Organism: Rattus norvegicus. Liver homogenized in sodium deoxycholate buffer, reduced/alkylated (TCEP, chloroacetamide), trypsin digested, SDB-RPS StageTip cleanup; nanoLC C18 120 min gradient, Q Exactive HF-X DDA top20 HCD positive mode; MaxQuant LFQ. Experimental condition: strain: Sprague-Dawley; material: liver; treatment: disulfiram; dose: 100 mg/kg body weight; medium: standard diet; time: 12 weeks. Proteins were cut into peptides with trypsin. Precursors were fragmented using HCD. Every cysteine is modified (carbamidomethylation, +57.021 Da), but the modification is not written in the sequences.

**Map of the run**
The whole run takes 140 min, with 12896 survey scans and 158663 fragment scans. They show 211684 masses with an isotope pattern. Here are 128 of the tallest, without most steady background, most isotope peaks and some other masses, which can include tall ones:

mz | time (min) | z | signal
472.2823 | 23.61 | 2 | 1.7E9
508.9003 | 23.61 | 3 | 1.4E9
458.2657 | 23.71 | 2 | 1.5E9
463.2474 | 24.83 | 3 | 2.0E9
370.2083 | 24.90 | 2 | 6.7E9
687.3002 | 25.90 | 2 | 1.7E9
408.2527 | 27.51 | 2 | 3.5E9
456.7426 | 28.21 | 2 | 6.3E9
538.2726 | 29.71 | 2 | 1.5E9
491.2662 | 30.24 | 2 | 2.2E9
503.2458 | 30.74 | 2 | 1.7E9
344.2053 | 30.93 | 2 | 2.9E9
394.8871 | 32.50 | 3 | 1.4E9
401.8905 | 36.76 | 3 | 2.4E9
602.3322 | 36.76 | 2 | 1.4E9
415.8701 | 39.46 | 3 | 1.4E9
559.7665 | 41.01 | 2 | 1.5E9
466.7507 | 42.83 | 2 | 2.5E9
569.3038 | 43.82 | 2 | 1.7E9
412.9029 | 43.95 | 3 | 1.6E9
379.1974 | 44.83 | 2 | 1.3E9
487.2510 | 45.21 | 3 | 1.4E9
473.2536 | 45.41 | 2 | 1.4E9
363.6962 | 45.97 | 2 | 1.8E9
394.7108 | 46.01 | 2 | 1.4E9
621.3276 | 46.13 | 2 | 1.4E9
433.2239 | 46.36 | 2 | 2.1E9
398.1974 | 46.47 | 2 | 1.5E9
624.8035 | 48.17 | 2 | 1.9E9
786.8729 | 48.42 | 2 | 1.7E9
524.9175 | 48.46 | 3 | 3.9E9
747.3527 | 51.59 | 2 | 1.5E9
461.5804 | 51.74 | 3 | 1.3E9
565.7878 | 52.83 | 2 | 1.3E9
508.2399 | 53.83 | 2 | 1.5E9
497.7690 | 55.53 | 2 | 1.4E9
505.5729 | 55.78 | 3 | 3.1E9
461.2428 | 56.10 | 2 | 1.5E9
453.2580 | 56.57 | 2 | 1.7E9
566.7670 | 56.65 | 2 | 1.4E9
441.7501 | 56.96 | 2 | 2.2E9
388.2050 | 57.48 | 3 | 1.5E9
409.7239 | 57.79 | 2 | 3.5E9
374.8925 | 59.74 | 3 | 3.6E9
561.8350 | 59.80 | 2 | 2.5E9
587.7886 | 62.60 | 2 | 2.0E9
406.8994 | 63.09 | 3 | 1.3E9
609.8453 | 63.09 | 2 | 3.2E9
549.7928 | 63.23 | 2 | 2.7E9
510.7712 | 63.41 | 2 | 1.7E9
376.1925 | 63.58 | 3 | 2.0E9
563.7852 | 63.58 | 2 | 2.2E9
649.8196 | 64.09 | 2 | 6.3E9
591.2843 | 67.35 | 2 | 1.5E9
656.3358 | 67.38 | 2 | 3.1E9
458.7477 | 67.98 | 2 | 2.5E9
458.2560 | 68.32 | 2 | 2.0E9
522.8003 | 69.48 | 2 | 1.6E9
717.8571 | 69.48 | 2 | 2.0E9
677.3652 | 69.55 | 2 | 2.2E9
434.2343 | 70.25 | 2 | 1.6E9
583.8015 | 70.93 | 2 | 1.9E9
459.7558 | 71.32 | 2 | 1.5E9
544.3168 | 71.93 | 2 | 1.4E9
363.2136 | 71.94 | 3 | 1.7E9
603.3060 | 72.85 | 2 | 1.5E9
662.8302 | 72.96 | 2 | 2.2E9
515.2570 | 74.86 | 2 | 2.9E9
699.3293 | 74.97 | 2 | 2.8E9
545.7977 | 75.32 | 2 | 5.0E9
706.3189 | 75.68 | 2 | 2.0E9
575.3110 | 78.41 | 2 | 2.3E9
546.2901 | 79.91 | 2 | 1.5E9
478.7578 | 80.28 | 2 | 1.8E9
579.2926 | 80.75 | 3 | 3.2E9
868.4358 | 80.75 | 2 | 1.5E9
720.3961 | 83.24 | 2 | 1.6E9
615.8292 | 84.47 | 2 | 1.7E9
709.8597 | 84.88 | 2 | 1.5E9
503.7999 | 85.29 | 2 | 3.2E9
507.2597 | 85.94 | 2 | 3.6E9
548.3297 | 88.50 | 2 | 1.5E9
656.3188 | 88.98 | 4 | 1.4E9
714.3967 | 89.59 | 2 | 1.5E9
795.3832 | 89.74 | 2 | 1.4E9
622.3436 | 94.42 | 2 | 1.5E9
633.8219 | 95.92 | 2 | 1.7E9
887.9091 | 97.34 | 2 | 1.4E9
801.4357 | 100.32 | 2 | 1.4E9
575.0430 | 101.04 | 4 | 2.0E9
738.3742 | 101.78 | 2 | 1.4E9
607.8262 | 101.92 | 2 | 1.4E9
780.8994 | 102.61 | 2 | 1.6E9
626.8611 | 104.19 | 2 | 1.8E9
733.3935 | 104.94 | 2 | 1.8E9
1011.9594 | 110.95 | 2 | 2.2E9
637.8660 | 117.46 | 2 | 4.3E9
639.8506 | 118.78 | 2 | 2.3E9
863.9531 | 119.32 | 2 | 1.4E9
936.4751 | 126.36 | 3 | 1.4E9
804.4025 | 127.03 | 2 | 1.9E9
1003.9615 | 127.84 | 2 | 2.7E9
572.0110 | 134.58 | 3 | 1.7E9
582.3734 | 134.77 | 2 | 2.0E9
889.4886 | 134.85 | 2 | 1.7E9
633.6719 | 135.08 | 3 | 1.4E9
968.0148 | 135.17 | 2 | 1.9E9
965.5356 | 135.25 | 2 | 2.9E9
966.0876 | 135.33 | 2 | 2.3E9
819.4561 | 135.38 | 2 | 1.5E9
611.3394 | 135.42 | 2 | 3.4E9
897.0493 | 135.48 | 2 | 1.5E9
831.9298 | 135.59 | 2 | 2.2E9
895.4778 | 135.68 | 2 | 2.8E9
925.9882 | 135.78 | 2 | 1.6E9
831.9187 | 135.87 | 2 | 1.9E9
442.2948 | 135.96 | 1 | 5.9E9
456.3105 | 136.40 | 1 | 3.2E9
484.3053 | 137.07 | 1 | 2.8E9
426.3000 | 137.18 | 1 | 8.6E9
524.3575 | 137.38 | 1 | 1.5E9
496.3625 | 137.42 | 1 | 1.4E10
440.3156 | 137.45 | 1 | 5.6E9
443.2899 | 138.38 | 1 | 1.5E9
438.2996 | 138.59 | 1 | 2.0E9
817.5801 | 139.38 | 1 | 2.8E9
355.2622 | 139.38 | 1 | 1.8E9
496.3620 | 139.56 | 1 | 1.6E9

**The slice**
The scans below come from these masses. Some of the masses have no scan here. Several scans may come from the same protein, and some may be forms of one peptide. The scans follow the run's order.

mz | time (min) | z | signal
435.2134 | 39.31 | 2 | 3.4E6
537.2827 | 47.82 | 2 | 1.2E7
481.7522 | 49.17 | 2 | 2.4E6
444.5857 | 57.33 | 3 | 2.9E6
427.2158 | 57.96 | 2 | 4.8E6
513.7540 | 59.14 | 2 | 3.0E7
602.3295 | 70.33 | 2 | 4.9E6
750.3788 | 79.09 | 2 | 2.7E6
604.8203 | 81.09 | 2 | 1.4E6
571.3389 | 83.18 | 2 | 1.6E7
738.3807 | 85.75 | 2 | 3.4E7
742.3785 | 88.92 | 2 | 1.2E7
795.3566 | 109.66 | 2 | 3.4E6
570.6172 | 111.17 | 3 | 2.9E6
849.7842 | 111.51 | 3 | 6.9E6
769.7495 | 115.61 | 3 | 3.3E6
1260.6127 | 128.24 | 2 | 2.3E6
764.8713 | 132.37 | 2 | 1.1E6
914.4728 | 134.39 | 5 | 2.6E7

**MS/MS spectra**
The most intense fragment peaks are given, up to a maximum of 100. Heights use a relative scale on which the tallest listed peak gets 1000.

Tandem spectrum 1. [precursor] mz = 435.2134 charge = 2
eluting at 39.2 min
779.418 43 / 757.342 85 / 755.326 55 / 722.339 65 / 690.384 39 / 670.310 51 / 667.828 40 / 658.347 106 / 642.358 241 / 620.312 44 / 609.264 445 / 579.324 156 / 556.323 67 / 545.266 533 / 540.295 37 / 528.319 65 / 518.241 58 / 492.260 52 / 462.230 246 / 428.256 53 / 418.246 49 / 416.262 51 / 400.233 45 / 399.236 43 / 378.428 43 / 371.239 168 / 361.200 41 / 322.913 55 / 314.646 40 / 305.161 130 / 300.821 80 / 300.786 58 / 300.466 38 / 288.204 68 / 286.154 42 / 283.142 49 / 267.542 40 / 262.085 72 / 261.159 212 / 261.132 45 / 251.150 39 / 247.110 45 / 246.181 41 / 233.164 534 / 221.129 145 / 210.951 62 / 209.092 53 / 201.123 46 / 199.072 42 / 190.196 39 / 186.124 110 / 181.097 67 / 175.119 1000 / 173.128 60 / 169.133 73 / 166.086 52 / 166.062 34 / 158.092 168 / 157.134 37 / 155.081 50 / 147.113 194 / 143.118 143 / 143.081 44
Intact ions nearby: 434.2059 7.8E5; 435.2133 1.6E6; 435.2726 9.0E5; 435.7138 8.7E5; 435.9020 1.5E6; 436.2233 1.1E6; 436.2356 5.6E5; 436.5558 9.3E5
Shortlist:
- FLM[Oxidation]SAER, 95%
Source protein: von Willebrand factor A domain-containing protein 8 (Vwa8, A0A0G2K3W1)
Labelled peaks: y1-NH3 (158.092), y1 (175.119), a2 (233.164), b2 (261.159), y2-H2O (286.154), y4 (462.230), y5-CH4SO (545.266), y5 (609.264), y6-CH4SO (658.347), y6 (722.339)

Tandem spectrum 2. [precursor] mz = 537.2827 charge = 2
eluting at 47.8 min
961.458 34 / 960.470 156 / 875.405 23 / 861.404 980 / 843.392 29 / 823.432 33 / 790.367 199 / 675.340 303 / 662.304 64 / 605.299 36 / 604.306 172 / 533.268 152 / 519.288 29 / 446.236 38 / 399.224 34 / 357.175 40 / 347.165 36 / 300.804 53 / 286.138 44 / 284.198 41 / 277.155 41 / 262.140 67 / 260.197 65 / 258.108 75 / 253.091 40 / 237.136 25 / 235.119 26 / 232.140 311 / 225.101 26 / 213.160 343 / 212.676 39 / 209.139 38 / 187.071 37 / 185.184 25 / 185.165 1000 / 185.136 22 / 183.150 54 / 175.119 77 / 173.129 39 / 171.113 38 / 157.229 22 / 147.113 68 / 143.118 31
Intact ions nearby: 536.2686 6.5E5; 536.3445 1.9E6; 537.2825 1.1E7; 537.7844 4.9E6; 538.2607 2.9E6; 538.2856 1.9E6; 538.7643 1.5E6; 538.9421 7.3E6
Shortlist:
- IVADAASVDGR, 99%
Source protein: von Willebrand factor A domain-containing protein 8 (Vwa8, A0A0G2K3W1)
Labelled peaks: int(VA-CO) (143.118), int(VA) (171.113), y1 (175.119), a2 (185.165), int(AD) (187.071), b2 (213.160), y2 (232.140), int(ADA) (258.108), b3 (284.198), int(VAD) (286.138), y3 (347.165), int(VADA) (357.175), b4 (399.224), y4 (446.236), y5 (533.268), y6 (604.306), y7 (675.340), y8 (790.367), y9-H2O (843.392), y9 (861.404), y10 (960.470)

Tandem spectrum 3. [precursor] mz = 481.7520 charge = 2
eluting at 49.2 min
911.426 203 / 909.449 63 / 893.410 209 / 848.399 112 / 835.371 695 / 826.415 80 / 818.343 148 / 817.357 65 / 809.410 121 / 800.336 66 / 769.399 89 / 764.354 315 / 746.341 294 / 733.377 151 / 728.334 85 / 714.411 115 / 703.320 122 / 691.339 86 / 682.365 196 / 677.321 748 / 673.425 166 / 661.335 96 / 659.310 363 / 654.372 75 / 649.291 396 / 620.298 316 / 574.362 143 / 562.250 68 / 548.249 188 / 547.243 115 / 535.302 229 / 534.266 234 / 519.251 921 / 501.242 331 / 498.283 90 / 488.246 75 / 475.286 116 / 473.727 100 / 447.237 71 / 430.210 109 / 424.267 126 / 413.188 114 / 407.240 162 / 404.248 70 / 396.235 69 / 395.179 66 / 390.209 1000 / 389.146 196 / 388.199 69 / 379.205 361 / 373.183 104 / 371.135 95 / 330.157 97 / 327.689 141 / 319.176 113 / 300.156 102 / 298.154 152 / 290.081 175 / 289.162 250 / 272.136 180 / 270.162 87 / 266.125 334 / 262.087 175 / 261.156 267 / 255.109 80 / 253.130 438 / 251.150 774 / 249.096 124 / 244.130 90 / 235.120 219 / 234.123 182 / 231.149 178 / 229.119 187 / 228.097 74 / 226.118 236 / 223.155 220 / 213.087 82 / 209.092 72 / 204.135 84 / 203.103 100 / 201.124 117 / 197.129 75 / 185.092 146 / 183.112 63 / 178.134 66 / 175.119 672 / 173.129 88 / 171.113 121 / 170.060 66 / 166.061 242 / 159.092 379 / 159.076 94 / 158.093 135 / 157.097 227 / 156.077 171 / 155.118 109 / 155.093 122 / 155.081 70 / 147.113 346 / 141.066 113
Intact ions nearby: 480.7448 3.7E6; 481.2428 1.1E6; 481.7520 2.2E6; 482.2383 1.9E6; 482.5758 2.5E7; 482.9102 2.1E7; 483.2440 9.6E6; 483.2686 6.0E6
Shortlist:
- CEVVAGSLK, 90%
Source protein: von Willebrand factor A domain-containing protein 8 (Vwa8, A0A0G2K3W1)
Labelled peaks: y1 (147.113), a2 (262.087), b2 (290.081), b3-H2O (371.135), b3 (389.146), y4 (404.248), y5 (475.286), y6 (574.362), y7 (673.425), b7 (703.320)
Likely interfering peptide: GVLHQFSGTETNR [z=3] - b2 (157.097), y1 (175.119), y2 (289.162), y3 (390.209), b4 (407.240), y4 (519.251), b5 (535.302), y5 (620.298), y6 (677.321), b6 (682.365), y7 (764.354), b7 (769.399), b8 (826.415), y8 (911.426)

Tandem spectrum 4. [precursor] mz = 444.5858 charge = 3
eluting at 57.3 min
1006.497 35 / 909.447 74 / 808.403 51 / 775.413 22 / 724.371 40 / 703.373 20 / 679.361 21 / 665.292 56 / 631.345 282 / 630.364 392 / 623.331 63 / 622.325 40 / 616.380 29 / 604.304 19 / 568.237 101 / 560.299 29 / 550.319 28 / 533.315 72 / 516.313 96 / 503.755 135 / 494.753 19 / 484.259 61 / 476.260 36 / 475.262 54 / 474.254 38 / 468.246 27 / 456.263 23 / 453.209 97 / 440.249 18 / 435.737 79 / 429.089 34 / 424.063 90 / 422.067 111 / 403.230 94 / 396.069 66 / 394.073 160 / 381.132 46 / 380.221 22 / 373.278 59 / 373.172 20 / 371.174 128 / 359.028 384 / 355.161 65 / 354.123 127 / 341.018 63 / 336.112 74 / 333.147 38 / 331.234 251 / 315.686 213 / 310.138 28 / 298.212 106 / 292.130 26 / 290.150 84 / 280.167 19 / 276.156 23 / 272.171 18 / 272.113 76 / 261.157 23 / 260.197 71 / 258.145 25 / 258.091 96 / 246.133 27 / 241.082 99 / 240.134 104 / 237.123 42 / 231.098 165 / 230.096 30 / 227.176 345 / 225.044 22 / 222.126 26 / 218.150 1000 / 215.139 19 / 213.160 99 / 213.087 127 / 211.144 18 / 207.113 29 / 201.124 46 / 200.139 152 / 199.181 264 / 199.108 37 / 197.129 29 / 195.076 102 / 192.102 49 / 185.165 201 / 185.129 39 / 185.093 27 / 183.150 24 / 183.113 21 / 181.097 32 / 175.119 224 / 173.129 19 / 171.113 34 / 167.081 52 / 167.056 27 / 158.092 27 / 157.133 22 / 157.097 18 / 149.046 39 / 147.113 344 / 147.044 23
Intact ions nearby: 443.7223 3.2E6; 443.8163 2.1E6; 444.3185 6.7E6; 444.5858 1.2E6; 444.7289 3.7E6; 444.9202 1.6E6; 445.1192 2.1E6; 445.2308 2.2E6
Shortlist:
- LVLPTEESTSKK, 90%
Source protein: von Willebrand factor A domain-containing protein 8 (Vwa8, A0A0G2K3W1)
Labelled peaks: y1 (147.113), a2 (185.165), b2 (213.160), y9-H2O^2 (494.753), y9^2 (503.755), y5 (550.319), y10^2 (560.299), y6 (679.361), y7 (808.403), y8 (909.447), y9 (1006.497)

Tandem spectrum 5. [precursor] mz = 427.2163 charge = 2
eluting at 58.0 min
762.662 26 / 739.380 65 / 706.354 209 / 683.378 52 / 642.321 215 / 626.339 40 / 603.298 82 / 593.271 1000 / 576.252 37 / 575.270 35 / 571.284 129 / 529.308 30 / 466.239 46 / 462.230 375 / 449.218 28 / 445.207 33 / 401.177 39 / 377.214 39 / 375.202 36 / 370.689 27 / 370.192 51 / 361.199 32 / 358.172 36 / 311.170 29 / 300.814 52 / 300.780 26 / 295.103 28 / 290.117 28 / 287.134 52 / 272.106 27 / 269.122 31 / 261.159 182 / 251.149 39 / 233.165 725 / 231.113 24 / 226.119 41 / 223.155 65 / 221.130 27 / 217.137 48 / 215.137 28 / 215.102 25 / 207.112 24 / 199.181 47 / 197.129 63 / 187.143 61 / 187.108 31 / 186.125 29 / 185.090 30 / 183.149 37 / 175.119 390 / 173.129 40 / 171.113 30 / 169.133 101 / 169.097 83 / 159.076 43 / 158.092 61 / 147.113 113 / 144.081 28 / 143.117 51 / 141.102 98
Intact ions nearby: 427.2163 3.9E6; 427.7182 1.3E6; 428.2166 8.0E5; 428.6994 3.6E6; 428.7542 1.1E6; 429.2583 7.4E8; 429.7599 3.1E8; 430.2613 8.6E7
Compared with scan 1, this peptide measures about 15.99 Da lighter. The peaks in common include that scan's b2, y1 and y4. Shifted by that mass: that scan's y5 to 593.271, y6 to 706.354.
Shortlist:
- FLMSAER, 99%
Source protein: von Willebrand factor A domain-containing protein 8 (Vwa8, A0A0G2K3W1)
Labelled peaks: y1-NH3 (158.092), int(SA) (159.076), y1 (175.119), a2 (233.165), b2 (261.159), int(MSA-H2O) (272.106), y2-NH3 (287.134), int(MSA) (290.117), y3-NH3 (358.172), y3 (375.202), y4-NH3 (445.207), y4 (462.230), y5 (593.271), y6 (706.354)

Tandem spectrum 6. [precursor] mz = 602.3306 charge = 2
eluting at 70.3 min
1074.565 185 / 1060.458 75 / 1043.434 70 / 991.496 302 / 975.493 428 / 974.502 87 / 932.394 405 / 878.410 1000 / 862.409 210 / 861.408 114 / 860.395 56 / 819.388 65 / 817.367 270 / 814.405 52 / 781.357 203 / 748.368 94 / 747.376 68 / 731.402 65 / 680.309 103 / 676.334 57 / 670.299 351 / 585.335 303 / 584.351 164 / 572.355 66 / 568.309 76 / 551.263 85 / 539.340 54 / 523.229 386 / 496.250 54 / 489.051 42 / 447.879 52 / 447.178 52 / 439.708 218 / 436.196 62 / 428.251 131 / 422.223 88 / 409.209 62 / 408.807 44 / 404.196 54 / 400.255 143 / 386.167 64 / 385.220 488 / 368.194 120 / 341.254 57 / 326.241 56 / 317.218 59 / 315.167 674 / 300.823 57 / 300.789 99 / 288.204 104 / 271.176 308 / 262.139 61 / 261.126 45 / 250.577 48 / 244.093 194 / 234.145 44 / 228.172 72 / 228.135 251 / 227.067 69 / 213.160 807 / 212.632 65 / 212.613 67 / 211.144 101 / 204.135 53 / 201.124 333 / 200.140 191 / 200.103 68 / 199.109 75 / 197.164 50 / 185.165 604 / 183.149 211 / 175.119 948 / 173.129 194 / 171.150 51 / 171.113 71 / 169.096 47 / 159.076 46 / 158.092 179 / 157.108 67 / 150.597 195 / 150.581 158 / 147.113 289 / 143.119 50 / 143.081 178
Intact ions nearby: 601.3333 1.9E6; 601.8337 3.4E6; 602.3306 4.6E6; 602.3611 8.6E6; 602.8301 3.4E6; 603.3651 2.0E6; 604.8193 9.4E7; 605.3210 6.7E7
Compared with scan 4, the neutral mass is about 128.09 Da lighter. Recurring here: that scan's b2 and y1. Shifted by that mass: that scan's y5 to 422.223 (y4 here), y6 to 551.263 (y5 here), y7 to 680.309 (y6 here), y8 to 781.357 (y7 here), y9 to 878.410 (y8 here).
Shortlist:
- LVLPTEESTSK, 90%
Source protein: von Willebrand factor A domain-containing protein 8 (Vwa8, A0A0G2K3W1)
Labelled peaks: y1 (147.113), a2 (185.165), b2 (213.160), y2 (234.145), b3 (326.241), y4 (422.223), y8^2 (439.708), y9^2 (496.250), y5 (551.263), y6 (680.309), y7 (781.357), y8-H2O (860.395), y8 (878.410), y9 (991.496)
Likely interfering peptide: AAQDFFSTCR [z=2] - b2 (143.081), y1 (175.119), b4 (386.167), y3 (436.196), y4 (523.229), y5 (670.299), y6 (817.367), y7 (932.394)

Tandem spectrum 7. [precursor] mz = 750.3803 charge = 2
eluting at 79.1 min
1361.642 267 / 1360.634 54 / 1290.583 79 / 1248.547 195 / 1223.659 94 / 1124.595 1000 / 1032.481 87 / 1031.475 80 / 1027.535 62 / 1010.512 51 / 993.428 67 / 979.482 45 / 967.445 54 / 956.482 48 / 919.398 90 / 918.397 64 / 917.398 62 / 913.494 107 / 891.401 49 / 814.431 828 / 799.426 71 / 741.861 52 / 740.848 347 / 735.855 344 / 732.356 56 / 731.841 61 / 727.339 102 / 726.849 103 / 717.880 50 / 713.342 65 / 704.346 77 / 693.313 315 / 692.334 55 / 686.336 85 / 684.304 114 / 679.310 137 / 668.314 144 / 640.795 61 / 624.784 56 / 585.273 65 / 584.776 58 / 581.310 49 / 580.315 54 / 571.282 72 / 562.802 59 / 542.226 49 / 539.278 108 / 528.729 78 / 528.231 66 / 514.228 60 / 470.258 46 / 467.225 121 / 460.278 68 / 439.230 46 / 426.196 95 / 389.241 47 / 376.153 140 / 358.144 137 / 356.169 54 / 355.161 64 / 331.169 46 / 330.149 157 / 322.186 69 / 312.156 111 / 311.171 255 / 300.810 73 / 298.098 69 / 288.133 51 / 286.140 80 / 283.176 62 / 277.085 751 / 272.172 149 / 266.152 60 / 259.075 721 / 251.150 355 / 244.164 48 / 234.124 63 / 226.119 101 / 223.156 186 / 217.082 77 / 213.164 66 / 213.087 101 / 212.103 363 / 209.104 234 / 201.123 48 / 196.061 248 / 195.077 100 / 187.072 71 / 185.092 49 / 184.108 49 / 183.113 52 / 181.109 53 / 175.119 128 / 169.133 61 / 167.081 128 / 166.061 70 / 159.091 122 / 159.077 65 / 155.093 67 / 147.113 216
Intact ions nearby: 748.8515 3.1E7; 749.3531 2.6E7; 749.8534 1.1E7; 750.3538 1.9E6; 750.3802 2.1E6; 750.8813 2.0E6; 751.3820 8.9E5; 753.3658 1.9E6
Shortlist:
- EM[Oxidation]VPNVPQEALEK, 90%
Source protein: von Willebrand factor A domain-containing protein 8 (Vwa8, A0A0G2K3W1)
Labelled peaks: y1 (147.113), b2-CH4SO (213.087), b2-H2O (259.075), b2 (277.085), int(VPN) (311.171), b3-CH4SO (312.156), int(PQE) (355.161), b3-H2O (358.144), b3 (376.153), y3 (389.241), int(PQEA) (426.196), int(NVPQ) (439.230), y4 (460.278), int(PQEAL) (539.278), y10^2 (562.802), b6-H2O (668.314), prec-NH3^2 (741.861), y7 (814.431), y8 (913.494), y9-NH3 (1010.512), y9 (1027.535), y10 (1124.595), y11 (1223.659)

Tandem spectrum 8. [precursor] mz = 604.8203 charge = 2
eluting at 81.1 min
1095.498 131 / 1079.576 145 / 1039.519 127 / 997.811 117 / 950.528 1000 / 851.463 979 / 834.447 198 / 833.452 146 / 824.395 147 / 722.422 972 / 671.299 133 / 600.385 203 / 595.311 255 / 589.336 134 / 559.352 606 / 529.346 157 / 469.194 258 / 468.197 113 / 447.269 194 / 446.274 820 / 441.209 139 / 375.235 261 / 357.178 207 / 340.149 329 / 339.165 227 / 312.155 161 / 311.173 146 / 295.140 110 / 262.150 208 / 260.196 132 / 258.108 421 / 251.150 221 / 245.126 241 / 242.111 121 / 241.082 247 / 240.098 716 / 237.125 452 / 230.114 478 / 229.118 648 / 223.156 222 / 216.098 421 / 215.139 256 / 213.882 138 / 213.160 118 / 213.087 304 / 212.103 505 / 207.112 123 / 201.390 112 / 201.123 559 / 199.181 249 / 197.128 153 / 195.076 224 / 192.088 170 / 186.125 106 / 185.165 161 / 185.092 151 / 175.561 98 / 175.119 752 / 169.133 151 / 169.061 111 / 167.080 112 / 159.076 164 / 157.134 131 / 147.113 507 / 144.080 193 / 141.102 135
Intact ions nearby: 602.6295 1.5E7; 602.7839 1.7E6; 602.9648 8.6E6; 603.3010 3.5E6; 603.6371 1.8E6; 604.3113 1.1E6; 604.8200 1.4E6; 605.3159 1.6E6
Shortlist:
- QEVEYIALSR with an M+1 precursor, 99%
Source protein: von Willebrand factor A domain-containing protein 8 (Vwa8, A0A0G2K3W1)
Labelled peaks: y1 (175.119), int(LS) (201.123), int(EV) (229.118), a2 (230.114), b2-H2O (240.098), b2-NH3 (241.082), y2-NH3 (245.126), b2 (258.108), y2 (262.150), b3-H2O (339.165), b3-NH3 (340.149), b3 (357.178), y3 (375.235), y4 (446.274), b4-NH3 (469.194), y5 (559.352), prec-H2O^2 (595.311), y6 (722.422), y7-H2O (833.452), y7-NH3 (834.447), y7 (851.463), y8 (950.528), y9 (1079.576)

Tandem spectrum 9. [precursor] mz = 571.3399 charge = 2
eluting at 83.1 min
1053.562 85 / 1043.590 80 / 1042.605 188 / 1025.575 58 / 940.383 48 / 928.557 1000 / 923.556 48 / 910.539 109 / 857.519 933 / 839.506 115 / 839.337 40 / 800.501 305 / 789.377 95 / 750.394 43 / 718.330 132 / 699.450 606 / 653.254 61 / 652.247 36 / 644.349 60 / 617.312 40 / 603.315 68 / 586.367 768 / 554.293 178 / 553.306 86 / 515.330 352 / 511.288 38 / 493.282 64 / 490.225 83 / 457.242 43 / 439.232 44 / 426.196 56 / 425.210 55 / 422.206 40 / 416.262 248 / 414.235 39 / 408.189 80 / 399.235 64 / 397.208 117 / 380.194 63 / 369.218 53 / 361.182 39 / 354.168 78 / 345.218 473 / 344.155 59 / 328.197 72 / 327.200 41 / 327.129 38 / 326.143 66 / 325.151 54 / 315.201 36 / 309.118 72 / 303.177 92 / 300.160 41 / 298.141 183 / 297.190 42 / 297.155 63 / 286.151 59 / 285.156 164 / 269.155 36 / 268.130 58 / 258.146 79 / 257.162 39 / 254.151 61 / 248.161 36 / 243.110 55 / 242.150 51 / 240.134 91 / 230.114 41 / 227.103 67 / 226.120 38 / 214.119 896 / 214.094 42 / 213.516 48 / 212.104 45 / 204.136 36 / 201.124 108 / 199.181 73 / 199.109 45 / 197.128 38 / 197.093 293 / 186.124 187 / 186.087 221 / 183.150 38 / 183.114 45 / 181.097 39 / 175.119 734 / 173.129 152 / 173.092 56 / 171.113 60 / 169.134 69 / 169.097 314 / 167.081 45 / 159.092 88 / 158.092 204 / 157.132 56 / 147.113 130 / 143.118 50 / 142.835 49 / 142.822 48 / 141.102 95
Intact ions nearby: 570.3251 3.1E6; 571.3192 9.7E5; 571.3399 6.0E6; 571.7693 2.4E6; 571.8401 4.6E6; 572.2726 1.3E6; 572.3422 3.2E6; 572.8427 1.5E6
Shortlist:
- VNAGTLAVLQR, 99%
Source protein: von Willebrand factor A domain-containing protein 8 (Vwa8, A0A0G2K3W1)
Labelled peaks: int(AV-CO) (143.118), y1-NH3 (158.092), int(AV) (171.113), y1 (175.119), int(NA) (186.087), a2 (186.124), b2-NH3 (197.093), int(AGT-H2O) (212.104), b2 (214.119), int(AGT) (230.114), int(LQ) (242.150), int(NAG) (243.110), a3 (257.162), b3-NH3 (268.130), b3 (285.156), y2-NH3 (286.151), y2 (303.177), b4-NH3 (325.151), int(NAGT) (344.155), y3-NH3 (399.235), y3 (416.262), b5-H2O (425.210), b5-NH3 (426.196), y4 (515.330), y5 (586.367), y6 (699.450), y7 (800.501), b9 (839.506), y8 (857.519), y9-H2O (910.539), y9 (928.557), y10-NH3 (1025.575), y10 (1042.605)

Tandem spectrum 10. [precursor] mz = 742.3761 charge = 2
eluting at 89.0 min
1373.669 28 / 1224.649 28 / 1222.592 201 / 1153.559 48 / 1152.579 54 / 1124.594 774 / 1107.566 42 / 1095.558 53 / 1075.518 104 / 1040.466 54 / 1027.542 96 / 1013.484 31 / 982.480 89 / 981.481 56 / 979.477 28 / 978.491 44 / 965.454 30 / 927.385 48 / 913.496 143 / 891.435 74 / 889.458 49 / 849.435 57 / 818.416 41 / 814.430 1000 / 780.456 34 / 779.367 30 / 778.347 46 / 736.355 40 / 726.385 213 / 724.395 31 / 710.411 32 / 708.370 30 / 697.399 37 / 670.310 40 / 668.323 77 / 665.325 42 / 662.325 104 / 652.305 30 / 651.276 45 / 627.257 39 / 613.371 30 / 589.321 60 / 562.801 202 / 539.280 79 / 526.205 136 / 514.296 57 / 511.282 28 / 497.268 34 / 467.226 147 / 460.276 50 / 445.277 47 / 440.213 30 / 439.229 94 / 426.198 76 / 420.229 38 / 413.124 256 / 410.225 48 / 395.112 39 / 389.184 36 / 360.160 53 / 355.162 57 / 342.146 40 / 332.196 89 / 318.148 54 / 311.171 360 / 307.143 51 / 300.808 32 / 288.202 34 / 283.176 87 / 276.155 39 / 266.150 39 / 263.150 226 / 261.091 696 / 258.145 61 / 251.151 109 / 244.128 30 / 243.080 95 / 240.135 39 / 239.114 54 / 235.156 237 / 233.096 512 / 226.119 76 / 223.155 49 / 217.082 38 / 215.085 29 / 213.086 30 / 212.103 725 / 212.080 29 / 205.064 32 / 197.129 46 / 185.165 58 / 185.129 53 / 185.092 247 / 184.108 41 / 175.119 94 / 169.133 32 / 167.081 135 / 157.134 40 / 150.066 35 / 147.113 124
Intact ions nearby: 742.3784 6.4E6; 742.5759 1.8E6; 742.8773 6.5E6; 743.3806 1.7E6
Compared with scan 7, the neutral mass is about 16.01 Da lighter. The peaks in common include scan 7's y1, y4, y7, y8, y9, y10 and y10^2.
Shortlist:
- EMVPNVPQEALEK, 99%
Source protein: von Willebrand factor A domain-containing protein 8 (Vwa8, A0A0G2K3W1)
Labelled peaks: y1 (147.113), a2 (233.096), b2-H2O (243.080), y2-H2O (258.145), b2 (261.091), y2 (276.155), int(VPN) (311.171), b3-H2O (342.146), int(PQE) (355.162), b3 (360.160), int(PQEA) (426.198), int(NVPQ) (439.229), y4 (460.276), int(PQEAL) (539.280), y10^2 (562.801), y5 (589.321), int(PNVPQE) (665.325), int(PQEALE) (668.323), y7 (814.430), y8 (913.496), y9 (1027.542), y10-NH3 (1107.566), y10 (1124.594)

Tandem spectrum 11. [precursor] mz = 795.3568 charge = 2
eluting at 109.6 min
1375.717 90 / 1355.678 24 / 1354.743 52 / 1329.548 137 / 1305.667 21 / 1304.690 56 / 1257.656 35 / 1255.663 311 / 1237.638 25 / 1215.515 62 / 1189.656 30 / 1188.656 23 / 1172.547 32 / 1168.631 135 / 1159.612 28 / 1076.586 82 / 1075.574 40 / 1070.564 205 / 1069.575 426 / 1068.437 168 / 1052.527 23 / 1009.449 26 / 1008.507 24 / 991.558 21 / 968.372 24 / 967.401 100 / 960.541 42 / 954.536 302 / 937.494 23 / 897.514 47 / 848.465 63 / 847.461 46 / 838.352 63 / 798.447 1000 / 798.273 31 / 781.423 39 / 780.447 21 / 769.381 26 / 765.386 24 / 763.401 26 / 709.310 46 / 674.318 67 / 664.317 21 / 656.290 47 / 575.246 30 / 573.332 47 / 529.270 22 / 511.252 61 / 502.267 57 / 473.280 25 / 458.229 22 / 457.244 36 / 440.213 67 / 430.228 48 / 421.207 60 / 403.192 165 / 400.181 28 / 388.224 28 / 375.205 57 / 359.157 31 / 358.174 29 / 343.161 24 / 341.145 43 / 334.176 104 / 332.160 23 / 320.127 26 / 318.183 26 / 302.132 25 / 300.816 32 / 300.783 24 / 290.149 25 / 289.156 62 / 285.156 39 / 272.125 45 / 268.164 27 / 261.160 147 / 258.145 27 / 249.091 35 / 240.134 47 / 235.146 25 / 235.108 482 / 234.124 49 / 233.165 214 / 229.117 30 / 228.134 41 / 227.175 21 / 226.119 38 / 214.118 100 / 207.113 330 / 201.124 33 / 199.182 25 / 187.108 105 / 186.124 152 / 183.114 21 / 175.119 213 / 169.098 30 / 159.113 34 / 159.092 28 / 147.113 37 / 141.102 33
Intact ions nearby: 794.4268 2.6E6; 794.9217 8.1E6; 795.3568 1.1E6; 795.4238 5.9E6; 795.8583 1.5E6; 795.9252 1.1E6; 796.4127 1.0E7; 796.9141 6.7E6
Shortlist:
- FLNFTEECTSWR, 99%
Source protein: von Willebrand factor A domain-containing protein 8 (Vwa8, A0A0G2K3W1)
Labelled peaks: Imm-W (159.092), y1 (175.119), a2 (233.165), b2 (261.160), b3-NH3 (358.174), b3 (375.205), y3-H2O (430.228), y5 (709.310), y6 (838.352), y7 (967.401), y8 (1068.437), y9 (1215.515), y10 (1329.548)
Likely interfering peptide: NVADIDLSTSVLGQR [z=2] - b2 (214.118), b3 (285.156), b4 (400.181), y8 (847.461), y10 (1075.574), y11 (1188.656)

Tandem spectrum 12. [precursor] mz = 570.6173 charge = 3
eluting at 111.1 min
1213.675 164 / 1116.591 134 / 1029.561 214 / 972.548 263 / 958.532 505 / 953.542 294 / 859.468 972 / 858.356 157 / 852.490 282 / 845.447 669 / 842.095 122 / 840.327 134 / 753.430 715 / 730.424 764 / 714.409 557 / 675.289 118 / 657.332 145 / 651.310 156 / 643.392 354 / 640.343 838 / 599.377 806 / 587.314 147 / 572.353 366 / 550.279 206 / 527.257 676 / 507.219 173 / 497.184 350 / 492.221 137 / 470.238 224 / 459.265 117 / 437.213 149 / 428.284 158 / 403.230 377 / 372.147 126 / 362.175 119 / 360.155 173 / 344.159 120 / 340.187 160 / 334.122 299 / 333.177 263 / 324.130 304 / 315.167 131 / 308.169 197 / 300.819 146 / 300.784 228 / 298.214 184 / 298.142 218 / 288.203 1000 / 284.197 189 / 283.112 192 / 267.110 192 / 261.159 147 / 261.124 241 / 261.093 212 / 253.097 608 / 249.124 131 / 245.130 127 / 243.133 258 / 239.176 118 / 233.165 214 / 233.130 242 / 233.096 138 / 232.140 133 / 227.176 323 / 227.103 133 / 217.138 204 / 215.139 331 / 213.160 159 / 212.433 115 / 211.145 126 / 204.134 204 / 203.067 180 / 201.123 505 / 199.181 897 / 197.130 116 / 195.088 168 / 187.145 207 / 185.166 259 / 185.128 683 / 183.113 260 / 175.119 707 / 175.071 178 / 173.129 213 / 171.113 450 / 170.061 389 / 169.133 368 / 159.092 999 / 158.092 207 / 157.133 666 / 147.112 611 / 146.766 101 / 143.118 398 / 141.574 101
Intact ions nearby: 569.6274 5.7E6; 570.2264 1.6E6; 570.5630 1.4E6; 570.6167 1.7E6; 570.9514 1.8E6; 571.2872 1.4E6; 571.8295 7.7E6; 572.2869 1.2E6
Shortlist:
- WM[Oxidation]YPYTVLLGHEGK, 99%
Source protein: von Willebrand factor A domain-containing protein 8 (Vwa8, A0A0G2K3W1)
Labelled peaks: y1 (147.112), Imm-W (159.092), y2 (204.134), int(LLG) (284.197), int(LGH) (308.169), y3-H2O (315.167), int(GHE) (324.130), y3 (333.177), b2 (334.122), int(LGHE) (437.213), y4 (470.238), b3 (497.184), y5 (527.257), y6 (640.343), y7 (753.430), b6-H2O (840.327), y8 (852.490), b6 (858.356), y9 (953.542), y10 (1116.591), y11 (1213.675)

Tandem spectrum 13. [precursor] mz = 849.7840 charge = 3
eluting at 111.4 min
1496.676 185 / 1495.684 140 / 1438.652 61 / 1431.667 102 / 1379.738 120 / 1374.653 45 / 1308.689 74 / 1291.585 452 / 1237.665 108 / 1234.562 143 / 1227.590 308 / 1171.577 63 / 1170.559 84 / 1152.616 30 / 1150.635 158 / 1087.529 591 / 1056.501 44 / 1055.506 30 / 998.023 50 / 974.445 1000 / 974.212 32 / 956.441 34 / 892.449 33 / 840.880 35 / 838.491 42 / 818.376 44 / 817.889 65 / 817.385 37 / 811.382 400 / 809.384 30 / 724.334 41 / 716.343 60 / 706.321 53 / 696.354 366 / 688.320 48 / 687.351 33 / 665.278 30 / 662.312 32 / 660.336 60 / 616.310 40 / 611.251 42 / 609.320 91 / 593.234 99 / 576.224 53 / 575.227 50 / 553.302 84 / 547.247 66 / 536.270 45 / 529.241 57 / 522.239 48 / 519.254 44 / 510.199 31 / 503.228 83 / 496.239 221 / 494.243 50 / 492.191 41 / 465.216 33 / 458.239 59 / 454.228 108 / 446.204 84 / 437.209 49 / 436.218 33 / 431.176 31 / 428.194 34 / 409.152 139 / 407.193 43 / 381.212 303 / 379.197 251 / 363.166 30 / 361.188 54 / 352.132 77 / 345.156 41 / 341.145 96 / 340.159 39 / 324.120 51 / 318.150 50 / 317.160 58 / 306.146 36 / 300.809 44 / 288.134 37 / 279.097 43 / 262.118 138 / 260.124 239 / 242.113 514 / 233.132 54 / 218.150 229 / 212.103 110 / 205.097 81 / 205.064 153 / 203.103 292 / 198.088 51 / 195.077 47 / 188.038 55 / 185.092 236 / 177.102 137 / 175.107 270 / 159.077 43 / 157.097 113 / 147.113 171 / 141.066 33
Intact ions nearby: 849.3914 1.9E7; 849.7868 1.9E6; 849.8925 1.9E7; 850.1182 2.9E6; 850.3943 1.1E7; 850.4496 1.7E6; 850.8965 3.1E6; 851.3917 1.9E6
Shortlist:
- NPELVPQNYIAASPSQSVVQHLR, 90%
Source protein: von Willebrand factor A domain-containing protein 8 (Vwa8, A0A0G2K3W1)
Labelled peaks: b2-NH3 (195.077), b2 (212.103), b3-NH3 (324.120), b3 (341.145), b4-H2O (436.218), b4-NH3 (437.209), b4 (454.228), b5-NH3 (536.270), b5 (553.302), y7 (838.491), b8 (892.449), y18^2 (998.023), b9 (1055.506), y10 (1150.635), y11 (1237.665), y12 (1308.689), y13 (1379.738)
Likely interfering peptide: TTGFGM[Oxidation]IYDSLDYAK [z=2] - y1 (147.113), b2 (203.103), y2 (218.150), b3 (260.124), y3 (381.212), b4 (407.193), y4 (496.239), y5 (609.320), b6 (611.251), y6 (696.354), b7 (724.334), y7 (811.382), y8 (974.445), y9 (1087.529), y10 (1234.562), y11 (1291.585), y12 (1438.652), y13 (1495.684)

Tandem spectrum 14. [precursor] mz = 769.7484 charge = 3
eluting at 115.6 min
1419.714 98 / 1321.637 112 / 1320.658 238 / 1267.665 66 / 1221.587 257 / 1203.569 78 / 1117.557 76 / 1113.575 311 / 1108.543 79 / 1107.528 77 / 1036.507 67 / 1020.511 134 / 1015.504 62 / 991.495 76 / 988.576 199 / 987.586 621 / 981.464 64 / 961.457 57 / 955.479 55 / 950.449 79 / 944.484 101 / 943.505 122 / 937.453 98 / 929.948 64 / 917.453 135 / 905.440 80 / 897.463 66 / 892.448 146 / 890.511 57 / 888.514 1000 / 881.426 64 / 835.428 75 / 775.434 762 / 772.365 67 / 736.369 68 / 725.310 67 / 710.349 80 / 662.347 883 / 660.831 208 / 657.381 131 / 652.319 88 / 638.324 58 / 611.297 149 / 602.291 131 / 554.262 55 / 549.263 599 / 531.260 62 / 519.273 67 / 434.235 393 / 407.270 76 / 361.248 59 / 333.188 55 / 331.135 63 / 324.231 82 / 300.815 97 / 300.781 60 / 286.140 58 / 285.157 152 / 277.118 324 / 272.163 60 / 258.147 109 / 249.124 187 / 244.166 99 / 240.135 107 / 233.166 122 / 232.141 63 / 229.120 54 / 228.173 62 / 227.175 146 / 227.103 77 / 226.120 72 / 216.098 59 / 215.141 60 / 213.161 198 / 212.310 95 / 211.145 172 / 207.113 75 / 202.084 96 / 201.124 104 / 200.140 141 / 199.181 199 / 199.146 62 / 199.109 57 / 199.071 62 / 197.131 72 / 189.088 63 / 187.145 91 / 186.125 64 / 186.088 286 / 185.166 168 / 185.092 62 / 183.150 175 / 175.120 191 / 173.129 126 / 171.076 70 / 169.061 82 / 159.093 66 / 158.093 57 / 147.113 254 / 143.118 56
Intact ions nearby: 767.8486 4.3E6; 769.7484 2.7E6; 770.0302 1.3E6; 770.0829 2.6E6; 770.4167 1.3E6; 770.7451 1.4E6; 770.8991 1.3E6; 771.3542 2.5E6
Shortlist:
- GQVVLHEEQSNVVLLLDTTGR, 99%
Source protein: von Willebrand factor A domain-containing protein 8 (Vwa8, A0A0G2K3W1)
Labelled peaks: a2 (158.093), b2-NH3 (169.061), y1 (175.120), int(VL-CO) (185.166), b2 (186.088), int(VV) (199.146), int(LL-CO) (199.181), int(LD-CO) (201.124), int(SN) (202.084), int(VL) (213.161), int(QS) (216.098), int(LL) (227.175), int(LD) (229.120), y2 (232.141), b3 (285.157), y3 (333.188), y4 (434.235), y5 (549.263), b11-H2O^2 (602.291), b11^2 (611.297), b12-NH3^2 (652.319), b12^2 (660.831), y6 (662.347), y7 (775.434), y8 (888.514), b8 (892.448), y16-NH3^2 (897.463), y9 (987.586), b9 (1020.511), b11-H2O (1203.569), b11 (1221.587), b12 (1320.658), b13 (1419.714)

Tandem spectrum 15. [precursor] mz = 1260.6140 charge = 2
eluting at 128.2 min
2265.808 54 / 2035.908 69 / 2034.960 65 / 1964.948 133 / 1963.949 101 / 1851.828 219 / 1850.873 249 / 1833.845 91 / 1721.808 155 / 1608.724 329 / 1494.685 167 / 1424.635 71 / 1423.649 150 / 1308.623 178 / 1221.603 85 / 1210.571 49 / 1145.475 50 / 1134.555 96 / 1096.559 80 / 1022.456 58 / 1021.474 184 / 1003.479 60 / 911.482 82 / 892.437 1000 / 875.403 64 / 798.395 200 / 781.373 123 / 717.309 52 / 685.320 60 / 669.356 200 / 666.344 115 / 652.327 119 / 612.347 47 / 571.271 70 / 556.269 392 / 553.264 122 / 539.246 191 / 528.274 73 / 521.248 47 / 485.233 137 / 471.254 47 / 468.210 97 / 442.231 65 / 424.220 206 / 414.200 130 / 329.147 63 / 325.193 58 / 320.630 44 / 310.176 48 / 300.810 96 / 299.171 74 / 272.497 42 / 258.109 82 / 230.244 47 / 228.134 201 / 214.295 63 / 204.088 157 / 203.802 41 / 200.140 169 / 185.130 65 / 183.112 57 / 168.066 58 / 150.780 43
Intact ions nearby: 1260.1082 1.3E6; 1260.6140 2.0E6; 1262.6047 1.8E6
Shortlist:
- NLADAAIEINADSSLEPELENYK with an M+1 precursor, 99%
Source protein: von Willebrand factor A domain-containing protein 8 (Vwa8, A0A0G2K3W1)
Labelled peaks: a2 (200.140), b2 (228.134), int(ADA) (258.109), b3 (299.171), y2 (310.176), int(ADAA) (329.147), b4 (414.200), y3 (424.220), b5-NH3 (468.210), b5 (485.233), a6 (528.274), b6-NH3 (539.246), y4 (553.264), b6 (556.269), b7-NH3 (652.327), y5 (666.344), b7 (669.356), b8-NH3 (781.373), b8 (798.395), y7-NH3 (875.403), y7 (892.437), b9 (911.482), y8-H2O (1003.479), y8 (1021.474), b11 (1096.559), y9 (1134.555), y10 (1221.603), y11 (1308.623), y12 (1423.649), y13 (1494.685), y14 (1608.724), y15 (1721.808), y16-NH3 (1833.845), y16 (1850.873), y17 (1963.949), y17 M+1 (1964.948), y18 (2034.960)

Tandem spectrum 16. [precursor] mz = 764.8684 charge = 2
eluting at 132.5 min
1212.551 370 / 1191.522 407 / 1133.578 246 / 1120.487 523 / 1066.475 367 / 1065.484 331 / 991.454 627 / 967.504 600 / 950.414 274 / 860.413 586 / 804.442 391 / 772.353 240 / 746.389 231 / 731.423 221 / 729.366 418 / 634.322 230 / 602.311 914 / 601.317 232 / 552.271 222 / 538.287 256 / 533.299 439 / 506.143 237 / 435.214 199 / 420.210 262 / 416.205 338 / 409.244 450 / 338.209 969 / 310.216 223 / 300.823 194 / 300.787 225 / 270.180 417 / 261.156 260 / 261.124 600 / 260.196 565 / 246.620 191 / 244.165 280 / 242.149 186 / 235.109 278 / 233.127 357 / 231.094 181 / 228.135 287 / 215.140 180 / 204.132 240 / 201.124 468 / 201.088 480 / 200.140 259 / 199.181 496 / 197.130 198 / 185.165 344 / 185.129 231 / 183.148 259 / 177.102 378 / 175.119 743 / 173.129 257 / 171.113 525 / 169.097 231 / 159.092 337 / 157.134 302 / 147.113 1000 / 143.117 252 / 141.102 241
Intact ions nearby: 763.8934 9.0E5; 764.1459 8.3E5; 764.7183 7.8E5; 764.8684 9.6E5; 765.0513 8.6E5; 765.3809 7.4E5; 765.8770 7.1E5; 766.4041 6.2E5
Shortlist:
- [Gln->pyro-Glu]-QLLAEMMQSHMVK, 99%
Source protein: von Willebrand factor A domain-containing protein 8 (Vwa8, A0A0G2K3W1)
Labelled peaks: y1 (147.113), a2 (197.130), a3 (310.216), b3 (338.209), b4 (409.244), b5 (538.287), y5 (601.317), y6 (729.366), y7 (860.413), y8 (991.454), y9 (1120.487), y10 (1191.522)

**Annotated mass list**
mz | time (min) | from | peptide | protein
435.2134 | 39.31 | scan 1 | FLM[Oxidation]SAER | Vwa8
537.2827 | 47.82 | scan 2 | IVADAASVDGR | Vwa8
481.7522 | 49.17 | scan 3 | CEVVAGSLK | Vwa8
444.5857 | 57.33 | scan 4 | LVLPTEESTSKK | Vwa8
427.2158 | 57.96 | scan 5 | FLMSAER | Vwa8
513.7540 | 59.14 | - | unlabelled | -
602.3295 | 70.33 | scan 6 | LVLPTEESTSK | Vwa8
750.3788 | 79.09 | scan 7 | EM[Oxidation]VPNVPQEALEK | Vwa8
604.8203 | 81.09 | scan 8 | QEVEYIALSR with an M+1 precursor | Vwa8
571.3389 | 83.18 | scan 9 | VNAGTLAVLQR | Vwa8
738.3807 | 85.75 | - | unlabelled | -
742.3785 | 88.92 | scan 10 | EMVPNVPQEALEK | Vwa8
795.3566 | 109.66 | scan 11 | FLNFTEECTSWR | Vwa8
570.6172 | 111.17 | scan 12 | WM[Oxidation]YPYTVLLGHEGK | Vwa8
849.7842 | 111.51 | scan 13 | NPELVPQNYIAASPSQSVVQHLR | Vwa8
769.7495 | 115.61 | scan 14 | GQVVLHEEQSNVVLLLDTTGR | Vwa8
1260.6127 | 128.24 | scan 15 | NLADAAIEINADSSLEPELENYK with an M+1 precursor | Vwa8
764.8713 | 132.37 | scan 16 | [Gln->pyro-Glu]-QLLAEMMQSHMVK | Vwa8
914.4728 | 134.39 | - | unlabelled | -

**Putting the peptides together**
- Scans 1, 2, 3, 4, 5, 6, 7, 8, 9, 10, 11, 12, 13, 14, 15 and 16: 14 peptides of von Willebrand factor A domain-containing protein 8 (Vwa8, A0A0G2K3W1). These scans cover residues 71-93, 128-137, 204-210, 338-351, 428-440, 518-528, 621-633, 700-731, 876-886, 1093-1104, 1179-1199 and 1204-1215 of its 1905 residues.